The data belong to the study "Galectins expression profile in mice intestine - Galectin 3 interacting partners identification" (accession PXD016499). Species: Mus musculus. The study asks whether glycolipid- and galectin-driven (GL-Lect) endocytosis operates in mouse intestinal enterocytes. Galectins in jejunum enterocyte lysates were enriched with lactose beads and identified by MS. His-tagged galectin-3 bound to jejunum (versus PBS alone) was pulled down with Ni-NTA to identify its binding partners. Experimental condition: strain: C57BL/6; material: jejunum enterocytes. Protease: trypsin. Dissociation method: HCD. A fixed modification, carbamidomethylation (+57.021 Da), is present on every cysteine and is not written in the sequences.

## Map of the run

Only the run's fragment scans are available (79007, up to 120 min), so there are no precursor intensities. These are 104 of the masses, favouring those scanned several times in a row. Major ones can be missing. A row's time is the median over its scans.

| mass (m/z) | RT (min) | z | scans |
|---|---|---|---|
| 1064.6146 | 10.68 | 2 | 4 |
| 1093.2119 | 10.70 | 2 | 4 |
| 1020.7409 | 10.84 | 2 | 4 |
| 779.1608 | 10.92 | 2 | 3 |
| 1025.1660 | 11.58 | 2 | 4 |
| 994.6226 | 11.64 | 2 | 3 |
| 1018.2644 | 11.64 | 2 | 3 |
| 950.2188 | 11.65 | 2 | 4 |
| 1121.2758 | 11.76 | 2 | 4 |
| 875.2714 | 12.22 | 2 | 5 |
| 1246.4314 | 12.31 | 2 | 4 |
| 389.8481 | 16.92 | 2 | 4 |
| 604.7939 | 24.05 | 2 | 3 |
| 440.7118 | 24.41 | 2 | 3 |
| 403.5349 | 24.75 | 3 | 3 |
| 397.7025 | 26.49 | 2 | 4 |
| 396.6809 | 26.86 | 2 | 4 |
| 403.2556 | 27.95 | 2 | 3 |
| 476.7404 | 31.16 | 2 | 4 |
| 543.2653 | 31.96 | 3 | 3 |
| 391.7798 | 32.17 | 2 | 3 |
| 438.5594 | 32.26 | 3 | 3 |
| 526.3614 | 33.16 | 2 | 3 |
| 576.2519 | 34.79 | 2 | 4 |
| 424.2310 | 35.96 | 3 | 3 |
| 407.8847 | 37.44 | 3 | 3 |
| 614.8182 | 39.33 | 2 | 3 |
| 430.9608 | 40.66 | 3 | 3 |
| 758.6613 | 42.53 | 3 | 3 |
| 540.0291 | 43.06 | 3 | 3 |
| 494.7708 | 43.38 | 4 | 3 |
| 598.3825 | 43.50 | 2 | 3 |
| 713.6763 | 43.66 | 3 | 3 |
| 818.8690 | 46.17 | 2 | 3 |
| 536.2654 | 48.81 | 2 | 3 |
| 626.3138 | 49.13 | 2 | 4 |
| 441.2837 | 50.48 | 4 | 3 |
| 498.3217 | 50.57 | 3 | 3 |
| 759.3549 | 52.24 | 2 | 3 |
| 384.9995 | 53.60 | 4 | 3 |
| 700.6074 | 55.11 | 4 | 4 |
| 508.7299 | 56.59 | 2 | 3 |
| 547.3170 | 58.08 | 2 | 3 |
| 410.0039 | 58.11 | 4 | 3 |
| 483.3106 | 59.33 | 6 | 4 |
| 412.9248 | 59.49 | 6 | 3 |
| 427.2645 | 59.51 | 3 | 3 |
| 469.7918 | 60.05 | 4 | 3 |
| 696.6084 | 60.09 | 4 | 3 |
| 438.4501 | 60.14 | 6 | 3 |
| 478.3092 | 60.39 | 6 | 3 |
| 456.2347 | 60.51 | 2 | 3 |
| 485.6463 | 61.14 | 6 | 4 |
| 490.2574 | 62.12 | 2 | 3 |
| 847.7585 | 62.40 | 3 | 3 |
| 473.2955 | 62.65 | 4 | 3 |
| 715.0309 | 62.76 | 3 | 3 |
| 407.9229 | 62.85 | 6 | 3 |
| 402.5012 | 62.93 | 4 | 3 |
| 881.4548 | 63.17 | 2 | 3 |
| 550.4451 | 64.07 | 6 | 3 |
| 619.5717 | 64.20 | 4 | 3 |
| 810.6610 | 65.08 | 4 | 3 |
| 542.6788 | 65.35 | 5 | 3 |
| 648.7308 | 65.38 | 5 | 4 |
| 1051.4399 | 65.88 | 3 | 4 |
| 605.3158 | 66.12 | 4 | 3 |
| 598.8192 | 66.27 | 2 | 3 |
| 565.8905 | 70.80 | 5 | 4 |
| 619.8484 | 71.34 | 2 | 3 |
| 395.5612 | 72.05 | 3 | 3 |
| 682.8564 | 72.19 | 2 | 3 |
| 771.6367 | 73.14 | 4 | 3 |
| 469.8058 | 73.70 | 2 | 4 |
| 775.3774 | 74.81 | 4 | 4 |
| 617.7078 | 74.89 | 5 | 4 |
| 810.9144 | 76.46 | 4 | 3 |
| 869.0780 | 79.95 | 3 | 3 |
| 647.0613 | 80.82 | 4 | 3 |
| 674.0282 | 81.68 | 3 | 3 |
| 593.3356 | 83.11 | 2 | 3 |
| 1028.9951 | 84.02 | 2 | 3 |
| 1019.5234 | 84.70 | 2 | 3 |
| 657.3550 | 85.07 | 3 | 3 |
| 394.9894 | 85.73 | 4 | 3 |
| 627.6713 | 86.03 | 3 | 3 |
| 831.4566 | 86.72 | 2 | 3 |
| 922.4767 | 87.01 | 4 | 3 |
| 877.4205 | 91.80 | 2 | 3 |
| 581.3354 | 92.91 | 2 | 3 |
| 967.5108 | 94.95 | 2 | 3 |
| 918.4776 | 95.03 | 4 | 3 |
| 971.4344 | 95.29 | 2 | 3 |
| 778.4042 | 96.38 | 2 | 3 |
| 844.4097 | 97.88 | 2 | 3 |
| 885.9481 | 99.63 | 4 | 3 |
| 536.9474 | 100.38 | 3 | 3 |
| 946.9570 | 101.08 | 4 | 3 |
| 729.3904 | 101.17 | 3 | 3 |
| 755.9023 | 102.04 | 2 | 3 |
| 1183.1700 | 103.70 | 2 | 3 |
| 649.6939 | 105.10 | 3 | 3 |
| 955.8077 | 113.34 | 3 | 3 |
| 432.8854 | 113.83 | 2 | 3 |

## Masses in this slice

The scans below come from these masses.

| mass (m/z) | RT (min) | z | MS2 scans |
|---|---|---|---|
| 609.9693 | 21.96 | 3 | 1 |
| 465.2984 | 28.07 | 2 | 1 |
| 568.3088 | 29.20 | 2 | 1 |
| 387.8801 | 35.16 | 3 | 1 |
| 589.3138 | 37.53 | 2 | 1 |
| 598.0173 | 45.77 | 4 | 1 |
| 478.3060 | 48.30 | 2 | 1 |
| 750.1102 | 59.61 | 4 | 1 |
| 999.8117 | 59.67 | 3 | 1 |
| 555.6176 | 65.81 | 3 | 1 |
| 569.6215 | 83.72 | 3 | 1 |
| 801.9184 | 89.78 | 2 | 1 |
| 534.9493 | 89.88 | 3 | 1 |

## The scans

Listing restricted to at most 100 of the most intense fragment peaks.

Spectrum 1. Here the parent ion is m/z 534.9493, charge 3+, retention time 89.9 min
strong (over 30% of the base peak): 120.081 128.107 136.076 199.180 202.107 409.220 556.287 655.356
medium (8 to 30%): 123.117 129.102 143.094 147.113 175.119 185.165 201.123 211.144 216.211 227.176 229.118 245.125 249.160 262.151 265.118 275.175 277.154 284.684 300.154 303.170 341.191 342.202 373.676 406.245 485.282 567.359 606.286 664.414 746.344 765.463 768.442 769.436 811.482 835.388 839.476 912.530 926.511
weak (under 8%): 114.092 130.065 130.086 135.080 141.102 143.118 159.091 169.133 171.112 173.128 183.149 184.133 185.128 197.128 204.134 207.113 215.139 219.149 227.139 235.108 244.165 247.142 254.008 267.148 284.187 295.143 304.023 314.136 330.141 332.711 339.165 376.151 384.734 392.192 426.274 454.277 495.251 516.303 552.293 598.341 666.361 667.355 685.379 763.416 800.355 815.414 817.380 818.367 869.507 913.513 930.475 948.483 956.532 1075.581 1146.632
Annotation: {"175.119": "y1 +R", "262.151": "y2 +S", "409.220": "y3 +F", "556.287": "y4 +F", "655.356": "y5 +V", "768.442": "y6 +L", "839.476": "y7 +A", "926.511": "y8 +S", "277.154": "b2 +YL", "606.286": "b5 +SNQ", "835.388": "b8 +ASA", "948.483": "b9 +L", "245.125": "y2-NH3", "392.192": "y3-NH3", "746.344": "b7-H2O", "817.380": "b8-H2O", "818.367": "b8-NH3", "930.475": "b9-H2O", "249.160": "a2", "330.141": "internal-SNQ", "120.081": "imm F", "136.076": "imm Y"}
Candidate sequences:
  YLSNQASALVFFSR, confident, 99%

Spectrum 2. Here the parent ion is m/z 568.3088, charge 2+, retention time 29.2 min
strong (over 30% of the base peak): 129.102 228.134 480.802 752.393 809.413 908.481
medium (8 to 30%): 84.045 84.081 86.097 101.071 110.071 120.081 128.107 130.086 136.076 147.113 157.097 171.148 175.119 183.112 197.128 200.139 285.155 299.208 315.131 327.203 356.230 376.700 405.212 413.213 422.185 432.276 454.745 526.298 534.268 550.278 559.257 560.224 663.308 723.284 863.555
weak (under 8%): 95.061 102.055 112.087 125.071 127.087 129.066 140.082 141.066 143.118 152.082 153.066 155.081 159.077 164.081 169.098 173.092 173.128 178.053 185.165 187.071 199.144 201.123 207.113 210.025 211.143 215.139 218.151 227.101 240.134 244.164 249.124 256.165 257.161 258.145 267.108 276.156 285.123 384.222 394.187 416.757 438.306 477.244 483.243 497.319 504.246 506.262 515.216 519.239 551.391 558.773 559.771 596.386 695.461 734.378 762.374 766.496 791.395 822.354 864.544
Annotation: {"147.113": "y1 +K", "276.156": "y2 +E", "413.213": "y3 +H", "526.298": "y4 +L", "752.393": "y6 +PE", "376.700": "y6^2", "809.413": "y7 +G", "405.212": "y7^2", "908.481": "y8 +V", "454.745": "y8^2", "129.066": "b2 +AG", "228.134": "b3 +V", "327.203": "b4 +V", "384.222": "b5 +G", "129.102": "y1-H2O", "130.086": "y1-NH3", "258.145": "y2-H2O", "734.378": "y6-H2O", "101.071": "a2", "200.139": "a3", "299.208": "a4", "356.230": "a5", "127.087": "internal-GP-CO", "155.081": "internal-GP", "157.097": "internal-GV", "171.148": "internal-VV-CO", "199.144": "internal-VV", "227.101": "internal-PE", "256.165": "internal-GVV", "267.108": "internal-HE", "477.244": "internal-PELH", "84.045": "imm E-H2O", "84.081": "imm K-NH3", "86.097": "imm L/I", "102.055": "imm E", "110.071": "imm H"}
Candidate sequences:
  AGVVGPELHEK, confident, 99%

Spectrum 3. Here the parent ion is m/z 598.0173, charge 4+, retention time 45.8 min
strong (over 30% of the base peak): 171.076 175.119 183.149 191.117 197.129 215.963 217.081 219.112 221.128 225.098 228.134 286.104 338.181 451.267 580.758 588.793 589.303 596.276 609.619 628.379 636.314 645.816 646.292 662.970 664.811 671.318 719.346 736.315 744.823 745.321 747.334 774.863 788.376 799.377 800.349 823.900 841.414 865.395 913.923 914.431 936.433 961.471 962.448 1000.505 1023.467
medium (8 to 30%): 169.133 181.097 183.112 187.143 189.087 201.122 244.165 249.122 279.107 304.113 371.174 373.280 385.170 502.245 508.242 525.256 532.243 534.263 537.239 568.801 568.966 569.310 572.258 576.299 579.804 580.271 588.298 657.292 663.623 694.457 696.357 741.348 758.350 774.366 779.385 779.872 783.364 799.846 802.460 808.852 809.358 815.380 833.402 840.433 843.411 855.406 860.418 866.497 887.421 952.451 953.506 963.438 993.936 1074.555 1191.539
Annotation: {"175.119": "y1 +R", "636.314": "y5", "799.377": "y6 +Y", "936.433": "y7 +H", "1023.467": "y8 +S", "580.758": "y9^2 +H", "664.811": "y11^2 +PA", "744.823": "y12^2 +C", "808.852": "y13^2 +Q", "865.395": "y14^2 +L", "913.923": "y15^2 +P", "609.619": "y15^3", "993.936": "y16^2 +C", "662.970": "y16^3", "217.081": "b2 +TD", "304.113": "b3 +S", "572.258": "y9-NH3^2", "736.315": "y12-NH3^2", "799.846": "y13-H2O^2", "800.349": "y13-NH3^2", "286.104": "b3-H2O", "385.170": "b4-H2O", "189.087": "a2", "371.174": "internal-CPL", "745.321": "y12^2 isotope", "809.358": "y13^2 isotope", "914.431": "y15^2 isotope"}
Candidate sequences:
  TDSVCPLQCPAHSHYSICTR, confident, 99%
Probable co-eluting peptide: GAVQFVTQYQHSSGQR, 3+, precursor 598.30. Ions: b3 228.134, y5 534.263, y6 671.318, y8 962.448

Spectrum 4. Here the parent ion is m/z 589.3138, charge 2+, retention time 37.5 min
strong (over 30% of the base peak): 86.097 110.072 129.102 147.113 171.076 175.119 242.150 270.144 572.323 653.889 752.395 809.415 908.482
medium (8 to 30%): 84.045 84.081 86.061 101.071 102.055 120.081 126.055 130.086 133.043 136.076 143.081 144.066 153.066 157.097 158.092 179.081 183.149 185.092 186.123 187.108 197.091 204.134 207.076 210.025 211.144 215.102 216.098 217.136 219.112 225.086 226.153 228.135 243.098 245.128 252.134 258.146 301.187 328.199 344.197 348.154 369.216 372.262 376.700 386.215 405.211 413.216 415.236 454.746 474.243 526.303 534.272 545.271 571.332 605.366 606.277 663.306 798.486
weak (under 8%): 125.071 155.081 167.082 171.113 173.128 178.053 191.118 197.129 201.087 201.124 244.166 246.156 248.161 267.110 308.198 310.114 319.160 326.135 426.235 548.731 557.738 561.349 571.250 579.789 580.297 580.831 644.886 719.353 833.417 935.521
Relative to scan 2, the neutral mass is about 42.01 Da heavier. Recurring here: scan 2's y3, y4, y6, y6^2, y7, y7^2, y8 and y8^2. Shifted by that mass: scan 2's b2 to 171.076, b3 to 270.144, b4 to 369.216, b5 to 426.235.
Annotation: {"147.113": "y1 +K", "413.216": "y3 +HE", "526.303": "y4 +L", "752.395": "y6 +PE", "376.700": "y6^2", "809.415": "y7 +G", "405.211": "y7^2", "908.482": "y8 +V", "454.746": "y8^2", "171.076": "b2 +[Acetyl]-AG", "270.144": "b3 +V", "369.216": "b4 +V", "426.235": "b5 +G", "129.102": "y1-H2O", "130.086": "y1-NH3", "258.146": "y2-H2O", "153.066": "b2-H2O", "252.134": "b3-H2O", "86.061": "a1", "143.081": "a2", "242.150": "a3", "155.081": "internal-GP", "157.097": "internal-GV", "267.110": "internal-HE", "84.045": "imm E-H2O", "84.081": "imm K-NH3", "86.097": "imm L/I", "102.055": "imm E", "110.072": "imm H"}
Candidate sequences:
  [Acetyl]-AGVVGPELHEK, likely, 65%

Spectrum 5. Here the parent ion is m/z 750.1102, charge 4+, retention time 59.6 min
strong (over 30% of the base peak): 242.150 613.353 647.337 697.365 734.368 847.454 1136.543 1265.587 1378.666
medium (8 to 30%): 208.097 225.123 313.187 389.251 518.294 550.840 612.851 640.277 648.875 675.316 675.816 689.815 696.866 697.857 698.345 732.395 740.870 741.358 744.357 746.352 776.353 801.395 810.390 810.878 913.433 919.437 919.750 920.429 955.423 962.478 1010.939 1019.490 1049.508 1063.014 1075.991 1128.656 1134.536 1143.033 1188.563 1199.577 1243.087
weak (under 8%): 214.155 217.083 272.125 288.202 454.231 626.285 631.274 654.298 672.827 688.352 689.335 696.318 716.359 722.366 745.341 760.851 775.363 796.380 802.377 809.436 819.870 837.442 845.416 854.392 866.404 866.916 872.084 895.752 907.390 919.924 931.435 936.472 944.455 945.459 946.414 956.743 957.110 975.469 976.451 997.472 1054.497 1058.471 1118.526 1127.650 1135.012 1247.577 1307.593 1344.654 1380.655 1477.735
Annotation: {"288.202": "y2 +IR", "389.251": "y3 +T", "518.294": "y4 +E", "647.337": "y5 +E", "734.368": "y6 +S", "847.454": "y7 +L", "962.478": "y8 +D", "1049.508": "y9 +S", "1136.543": "y10 +S", "1265.587": "y11 +E", "1378.666": "y12 +I", "1477.735": "y13 +V", "1019.490": "y18^2", "1063.014": "y19^2 +S", "1143.033": "y20^2 +C", "1199.577": "y21^2 +L", "1243.087": "y22^2 +S", "1307.593": "y23^2 +E", "872.084": "y23^3", "895.752": "y24^3 +A", "919.437": "y25^3 +A", "242.150": "b2 +LQ", "313.187": "b3 +A", "760.851": "b14^2", "810.390": "b15^2 +V", "866.916": "b16^2 +I", "931.435": "b17^2 +E", "1075.991": "b20^2 +SSD", "716.359": "y6-H2O", "944.455": "y8-H2O", "945.459": "y8-NH3", "1118.526": "y10-H2O", "1247.577": "y11-H2O", "975.469": "y17-NH3^2", "1054.497": "y19-NH3^2", "225.123": "b2-NH3", "214.155": "a2", "217.083": "internal-ES", "272.125": "internal-AAE"}
Candidate sequences:
  LQAAESLCSAQHSHVIESSDLSEETIR, confident, 99%

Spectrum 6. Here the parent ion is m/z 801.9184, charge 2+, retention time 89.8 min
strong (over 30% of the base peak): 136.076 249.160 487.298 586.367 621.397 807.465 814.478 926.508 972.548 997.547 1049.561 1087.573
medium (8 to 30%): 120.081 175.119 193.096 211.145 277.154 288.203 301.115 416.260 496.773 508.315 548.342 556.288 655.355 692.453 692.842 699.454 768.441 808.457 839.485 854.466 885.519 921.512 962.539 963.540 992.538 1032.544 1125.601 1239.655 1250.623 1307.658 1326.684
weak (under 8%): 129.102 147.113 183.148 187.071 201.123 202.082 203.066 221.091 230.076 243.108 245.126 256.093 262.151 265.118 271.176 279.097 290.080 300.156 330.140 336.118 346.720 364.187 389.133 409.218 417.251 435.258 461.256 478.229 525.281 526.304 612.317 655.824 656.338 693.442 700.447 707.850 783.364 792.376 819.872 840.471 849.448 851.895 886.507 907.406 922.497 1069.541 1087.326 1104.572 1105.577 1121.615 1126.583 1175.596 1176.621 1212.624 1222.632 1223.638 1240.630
Same neutral mass as scan 1, at another charge and at about the same time. Recurring here: scan 1's y1, y2, y3, y4, y5, y6, y7 and y8.
Annotation: {"175.119": "y1 +R", "262.151": "y2 +S", "409.218": "y3 +F", "556.288": "y4 +F", "655.355": "y5 +V", "768.441": "y6 +L", "839.485": "y7 +A", "926.508": "y8 +S", "997.547": "y9 +A", "1125.601": "y10 +Q", "1239.655": "y11 +N", "1326.684": "y12 +S", "277.154": "b2 +YL", "364.187": "b3 +S", "478.229": "b4 +N", "245.126": "y2-NH3", "1222.632": "y11-NH3", "249.160": "a2", "330.140": "internal-SNQ", "120.081": "imm F", "136.076": "imm Y", "1223.638": "y11-NH3 isotope"}
Candidate sequences:
  YLSNQASALVFFSR, confident, 99%

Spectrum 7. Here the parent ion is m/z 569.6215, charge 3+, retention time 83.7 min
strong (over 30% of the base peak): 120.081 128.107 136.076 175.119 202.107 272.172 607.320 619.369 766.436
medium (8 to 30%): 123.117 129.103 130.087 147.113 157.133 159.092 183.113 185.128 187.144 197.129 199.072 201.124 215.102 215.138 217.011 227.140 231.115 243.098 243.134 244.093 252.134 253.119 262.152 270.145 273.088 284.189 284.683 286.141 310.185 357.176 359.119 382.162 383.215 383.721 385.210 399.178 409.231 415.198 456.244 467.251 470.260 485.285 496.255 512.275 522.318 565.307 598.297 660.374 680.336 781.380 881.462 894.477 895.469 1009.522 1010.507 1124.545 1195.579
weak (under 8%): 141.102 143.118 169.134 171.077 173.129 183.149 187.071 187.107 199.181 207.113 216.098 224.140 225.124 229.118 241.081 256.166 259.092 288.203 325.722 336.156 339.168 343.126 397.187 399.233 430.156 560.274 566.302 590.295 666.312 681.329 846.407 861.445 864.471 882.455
Annotation: {"175.119": "y1 +R", "272.172": "y2 +P", "409.231": "y3 +H", "522.318": "y4 +L", "619.369": "y5 +P", "310.185": "y5^2", "766.436": "y6 +F", "383.721": "y6^2", "881.462": "y7 +D", "1009.522": "y8 +Q", "1124.545": "y9 +D", "1195.579": "y10 +A", "598.297": "y10^2", "270.145": "b2 +[Acetyl]-LN", "512.275": "b4 +EL", "496.255": "y8-H2O^2", "252.134": "b2-H2O", "253.119": "b2-NH3", "382.162": "b3-NH3", "128.107": "a1", "339.168": "internal-NEL-H2O", "357.176": "internal-NEL", "359.119": "internal-DQD", "430.156": "internal-ADQD", "120.081": "imm F"}
Candidate sequences:
  [Acetyl]-LNELADQDFPLHPR, likely, 80%

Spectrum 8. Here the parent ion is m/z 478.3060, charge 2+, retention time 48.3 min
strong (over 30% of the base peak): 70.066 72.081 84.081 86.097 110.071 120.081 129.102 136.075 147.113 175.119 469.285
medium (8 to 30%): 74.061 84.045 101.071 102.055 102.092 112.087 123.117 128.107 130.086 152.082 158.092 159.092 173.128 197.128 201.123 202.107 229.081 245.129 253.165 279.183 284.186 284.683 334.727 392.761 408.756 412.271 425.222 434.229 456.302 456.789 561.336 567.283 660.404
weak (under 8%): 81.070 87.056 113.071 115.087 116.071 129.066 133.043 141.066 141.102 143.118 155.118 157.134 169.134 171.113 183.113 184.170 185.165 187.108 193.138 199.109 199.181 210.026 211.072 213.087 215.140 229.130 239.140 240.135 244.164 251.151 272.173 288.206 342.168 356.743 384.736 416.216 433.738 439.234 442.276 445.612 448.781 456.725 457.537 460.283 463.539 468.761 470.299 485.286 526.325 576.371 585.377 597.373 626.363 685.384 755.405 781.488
Annotation: {"175.119": "y1 +R", "460.283": "y4 +TIA", "561.336": "y5 +T", "660.404": "y6 +V", "408.756": "y7^2 +R", "597.373": "b5", "781.488": "b7 +IA", "158.092": "y1-NH3", "229.130": "y2-NH3", "442.276": "y4-H2O", "279.183": "b2-NH3", "72.081": "imm V", "74.061": "imm T", "86.097": "imm L/I", "112.087": "imm R-NH3"}
Candidate sequences:
  [Delta:H(2)C(2)]-IRVTTIAR, probable, 85%

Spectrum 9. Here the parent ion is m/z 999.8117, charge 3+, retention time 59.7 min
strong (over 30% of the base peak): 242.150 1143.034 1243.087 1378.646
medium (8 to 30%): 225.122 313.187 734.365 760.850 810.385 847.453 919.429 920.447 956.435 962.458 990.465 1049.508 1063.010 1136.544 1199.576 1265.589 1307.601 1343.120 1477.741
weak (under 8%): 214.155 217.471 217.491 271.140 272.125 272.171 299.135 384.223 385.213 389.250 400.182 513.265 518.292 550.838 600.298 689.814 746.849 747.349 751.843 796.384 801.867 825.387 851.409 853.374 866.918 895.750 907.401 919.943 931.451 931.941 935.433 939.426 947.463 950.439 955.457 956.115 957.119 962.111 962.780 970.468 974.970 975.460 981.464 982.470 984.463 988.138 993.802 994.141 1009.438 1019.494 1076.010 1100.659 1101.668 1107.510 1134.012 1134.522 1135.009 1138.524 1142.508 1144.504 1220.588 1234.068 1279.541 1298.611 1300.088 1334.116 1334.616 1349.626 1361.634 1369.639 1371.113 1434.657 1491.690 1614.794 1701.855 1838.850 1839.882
Same neutral mass as scan 5, in a different charge state and at about the same time. The peaks in common include scan 5's y18^2, y19^2, y20^2, y21^2, y22^2, y23^2, y24^3 and y25^3.
Annotation: {"389.250": "y3 +TIR", "518.292": "y4 +E", "734.365": "y6 +SE", "847.453": "y7 +L", "1049.508": "y9 +SD", "1136.544": "y10 +S", "1265.589": "y11 +E", "1378.646": "y12 +I", "1477.741": "y13 +V", "1614.794": "y14 +H", "1701.855": "y15 +S", "851.409": "y15^2", "919.943": "y16^2 +H", "1019.494": "y18^2 +AQ", "1063.010": "y19^2 +S", "1143.034": "y20^2 +C", "1199.576": "y21^2 +L", "1243.087": "y22^2 +S", "1307.601": "y23^2 +E", "1343.120": "y24^2 +A", "895.750": "y24^3", "919.429": "y25^3 +A", "962.111": "y26^3 +Q", "242.150": "b2 +LQ", "313.187": "b3 +A", "384.223": "b4 +A", "513.265": "b5 +E", "600.298": "b6 +S", "760.850": "b14^2", "810.385": "b15^2 +V", "866.918": "b16^2 +I", "931.451": "b17^2 +E", "974.970": "b18^2 +S", "1076.010": "b20^2 +SD", "1361.634": "y12-NH3", "975.460": "y17-NH3^2", "1134.012": "y20-H2O^2", "1134.522": "y20-NH3^2", "1234.068": "y22-H2O^2", "1298.611": "y23-H2O^2", "1334.116": "y24-H2O^2", "1334.616": "y24-NH3^2", "1369.639": "y25-H2O^2", "225.122": "b2-NH3", "1142.508": "b11-NH3", "751.843": "b14-H2O^2", "801.867": "b15-NH3^2", "214.155": "a2", "993.802": "precursor-H2O^3", "994.141": "precursor-NH3^3", "271.140": "internal-QAA", "272.125": "internal-AAE", "400.182": "internal-QAAE", "920.447": "y16^2 isotope"}
Candidate sequences:
  LQAAESLCSAQHSHVIESSDLSEETIR, confident, 99%

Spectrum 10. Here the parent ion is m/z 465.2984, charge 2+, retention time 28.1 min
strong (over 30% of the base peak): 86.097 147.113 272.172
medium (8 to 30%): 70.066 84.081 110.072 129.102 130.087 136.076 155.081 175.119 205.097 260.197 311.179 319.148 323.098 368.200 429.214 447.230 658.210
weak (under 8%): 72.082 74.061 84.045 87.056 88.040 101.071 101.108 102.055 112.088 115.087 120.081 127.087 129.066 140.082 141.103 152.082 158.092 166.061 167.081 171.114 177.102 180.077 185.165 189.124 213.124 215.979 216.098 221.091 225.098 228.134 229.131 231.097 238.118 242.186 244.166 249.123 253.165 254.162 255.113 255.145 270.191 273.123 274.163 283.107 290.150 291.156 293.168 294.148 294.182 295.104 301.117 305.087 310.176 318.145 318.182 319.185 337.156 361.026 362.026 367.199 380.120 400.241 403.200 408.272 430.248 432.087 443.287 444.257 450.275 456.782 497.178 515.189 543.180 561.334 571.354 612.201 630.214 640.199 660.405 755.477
Against scan 8, the neutral mass is about 26.02 Da lighter. Recurring here: that scan's y1, y5 and y6. Moved by the same mass: that scan's b5 to 571.354, b7 to 755.477.
Annotation: {"175.119": "y1 +R", "561.334": "y5", "660.405": "y6 +V", "270.191": "b2 +IR", "571.354": "b5 +VTT", "755.477": "b7 +IA", "158.092": "y1-NH3", "229.131": "y2-NH3", "400.241": "y7-NH3^2", "253.165": "b2-NH3", "456.782": "precursor-NH3^2", "72.082": "imm V", "74.061": "imm T", "86.097": "imm L/I", "112.088": "imm R-NH3"}
Candidate sequences:
  IRVTTIAR, probable, 85%

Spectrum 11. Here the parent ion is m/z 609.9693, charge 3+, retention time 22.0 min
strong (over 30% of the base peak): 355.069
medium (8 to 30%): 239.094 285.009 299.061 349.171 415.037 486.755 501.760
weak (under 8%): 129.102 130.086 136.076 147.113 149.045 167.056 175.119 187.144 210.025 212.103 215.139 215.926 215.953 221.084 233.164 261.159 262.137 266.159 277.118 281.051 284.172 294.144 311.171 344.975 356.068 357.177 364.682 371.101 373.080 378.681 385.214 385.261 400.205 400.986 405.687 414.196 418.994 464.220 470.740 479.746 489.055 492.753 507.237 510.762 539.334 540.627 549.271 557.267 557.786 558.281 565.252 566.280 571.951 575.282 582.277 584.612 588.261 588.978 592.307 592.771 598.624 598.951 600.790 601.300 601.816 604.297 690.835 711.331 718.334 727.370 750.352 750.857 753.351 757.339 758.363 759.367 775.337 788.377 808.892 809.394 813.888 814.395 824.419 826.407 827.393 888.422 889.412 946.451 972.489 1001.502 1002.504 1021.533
Annotation: {"147.113": "y1 +K", "284.172": "y2 +H", "385.214": "y3 +T", "775.337": "y6 +M[Oxidation]QD", "888.422": "y7 +L", "1001.502": "y8 +L", "690.835": "y12^2", "759.367": "y13^2 +H", "808.892": "y14^2 +V", "571.951": "y15^3 +P", "212.103": "b2 +NP", "311.171": "b3 +V", "378.681": "b7^2", "827.393": "b8 +A", "414.196": "b8^2", "470.740": "b9^2 +L", "129.102": "y1-H2O", "130.086": "y1-NH3", "266.159": "y2-H2O", "824.419": "y7-CH4SO", "727.370": "y13-CH4SO^2", "750.352": "y13-H2O^2", "750.857": "y13-NH3^2", "294.144": "b3-NH3", "405.687": "b8-NH3^2", "604.297": "precursor-NH3^3", "809.394": "y14^2 isotope"}
Candidate sequences:
  NPVHNGHALLM[Oxidation]QDTHK, confident, 99%

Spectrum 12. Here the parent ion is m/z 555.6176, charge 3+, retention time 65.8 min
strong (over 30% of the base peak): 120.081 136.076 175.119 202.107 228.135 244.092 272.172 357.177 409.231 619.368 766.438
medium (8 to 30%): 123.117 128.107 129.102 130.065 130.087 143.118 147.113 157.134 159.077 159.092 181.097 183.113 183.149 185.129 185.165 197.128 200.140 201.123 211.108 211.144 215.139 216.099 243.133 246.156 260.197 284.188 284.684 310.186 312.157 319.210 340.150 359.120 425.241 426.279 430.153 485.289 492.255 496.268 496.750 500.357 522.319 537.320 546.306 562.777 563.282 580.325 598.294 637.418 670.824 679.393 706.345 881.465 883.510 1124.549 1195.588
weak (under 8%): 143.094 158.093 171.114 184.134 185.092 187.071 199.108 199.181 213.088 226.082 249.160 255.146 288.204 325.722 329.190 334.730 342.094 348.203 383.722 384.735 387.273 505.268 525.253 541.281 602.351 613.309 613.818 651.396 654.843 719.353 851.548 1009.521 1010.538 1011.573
Annotation: {"175.119": "y1 +R", "272.172": "y2 +P", "409.231": "y3 +H", "522.319": "y4 +L", "619.368": "y5 +P", "310.186": "y5^2", "766.438": "y6 +F", "383.722": "y6^2", "881.465": "y7 +D", "1009.521": "y8 +Q", "505.268": "y8^2", "1124.549": "y9 +D", "562.777": "y9^2", "1195.588": "y10 +A", "598.294": "y10^2", "654.843": "y11^2 +L", "719.353": "y12^2 +E", "228.135": "b2 +LN", "357.177": "b3 +E", "158.093": "y1-NH3", "255.146": "y2-NH3", "496.750": "y8-NH3^2", "211.108": "b2-NH3", "340.150": "b3-NH3", "200.140": "a2", "157.134": "internal-LA-CO", "159.077": "internal-AD-CO", "183.149": "internal-PL-CO", "185.129": "internal-LA", "187.071": "internal-AD", "211.144": "internal-PL", "215.139": "internal-EL-CO", "216.099": "internal-NE-CO", "226.082": "internal-NE-H2O", "243.133": "internal-EL", "244.092": "internal-NE", "348.203": "internal-PLH", "359.120": "internal-DQD", "120.081": "imm F", "563.282": "y9^2 isotope"}
Candidate sequences:
  LNELADQDFPLHPR, confident, 99%

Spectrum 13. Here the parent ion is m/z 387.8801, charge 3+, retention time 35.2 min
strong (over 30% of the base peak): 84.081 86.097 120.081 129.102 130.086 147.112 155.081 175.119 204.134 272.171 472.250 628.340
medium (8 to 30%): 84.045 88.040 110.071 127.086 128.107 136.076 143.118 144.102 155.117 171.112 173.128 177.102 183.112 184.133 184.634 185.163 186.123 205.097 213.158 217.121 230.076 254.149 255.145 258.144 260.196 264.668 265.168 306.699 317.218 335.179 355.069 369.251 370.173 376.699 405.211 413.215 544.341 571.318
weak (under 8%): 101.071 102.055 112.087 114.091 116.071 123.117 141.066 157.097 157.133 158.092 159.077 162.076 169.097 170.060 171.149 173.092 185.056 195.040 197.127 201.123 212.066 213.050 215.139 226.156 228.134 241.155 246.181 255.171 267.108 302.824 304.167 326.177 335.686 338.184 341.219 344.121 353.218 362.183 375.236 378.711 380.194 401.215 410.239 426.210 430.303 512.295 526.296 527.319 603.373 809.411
Compared with scan 2, this peptide measures about 26.02 Da heavier. Recurring here: scan 2's y1, y3, y4, y6^2, y7 and y7^2. Shifted by that mass: that scan's b2 to 155.081, b3 to 254.149, b4 to 353.218, b5 to 410.239.
Annotation: {"147.112": "y1 +K", "413.215": "y3 +HE", "526.296": "y4 +L", "376.699": "y6^2 +PE", "809.411": "y7 +G", "405.211": "y7^2", "155.081": "b2 +[Delta:H(2)C(2)]-AG", "254.149": "b3 +V", "353.218": "b4 +V", "410.239": "b5 +G", "129.102": "y1-H2O", "130.086": "y1-NH3", "258.144": "y2-H2O", "127.086": "a2", "226.156": "a3", "362.183": "internal-ELH-H2O", "380.194": "internal-ELH", "84.045": "imm E-H2O", "84.081": "imm K-NH3", "86.097": "imm L/I", "102.055": "imm E", "110.071": "imm H"}
Candidate sequences:
  [Delta:H(2)C(2)]-AGVVGPELHEK, probable, 85%

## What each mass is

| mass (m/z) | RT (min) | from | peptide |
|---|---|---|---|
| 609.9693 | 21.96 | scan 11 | NPVHNGHALLM[Oxidation]QDTHK |
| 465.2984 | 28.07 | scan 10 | IRVTTIAR |
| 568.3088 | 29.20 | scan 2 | AGVVGPELHEK |
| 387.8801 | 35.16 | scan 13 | [Delta:H(2)C(2)]-AGVVGPELHEK |
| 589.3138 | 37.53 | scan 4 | [Acetyl]-AGVVGPELHEK (uncertain) |
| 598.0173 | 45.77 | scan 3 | TDSVCPLQCPAHSHYSICTR |
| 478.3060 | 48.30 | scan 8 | [Delta:H(2)C(2)]-IRVTTIAR |
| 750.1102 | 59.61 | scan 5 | LQAAESLCSAQHSHVIESSDLSEETIR |
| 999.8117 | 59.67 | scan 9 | LQAAESLCSAQHSHVIESSDLSEETIR |
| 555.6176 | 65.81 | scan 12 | LNELADQDFPLHPR |
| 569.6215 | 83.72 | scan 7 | [Acetyl]-LNELADQDFPLHPR (uncertain) |
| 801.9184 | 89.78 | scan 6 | YLSNQASALVFFSR |
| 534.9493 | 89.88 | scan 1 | YLSNQASALVFFSR |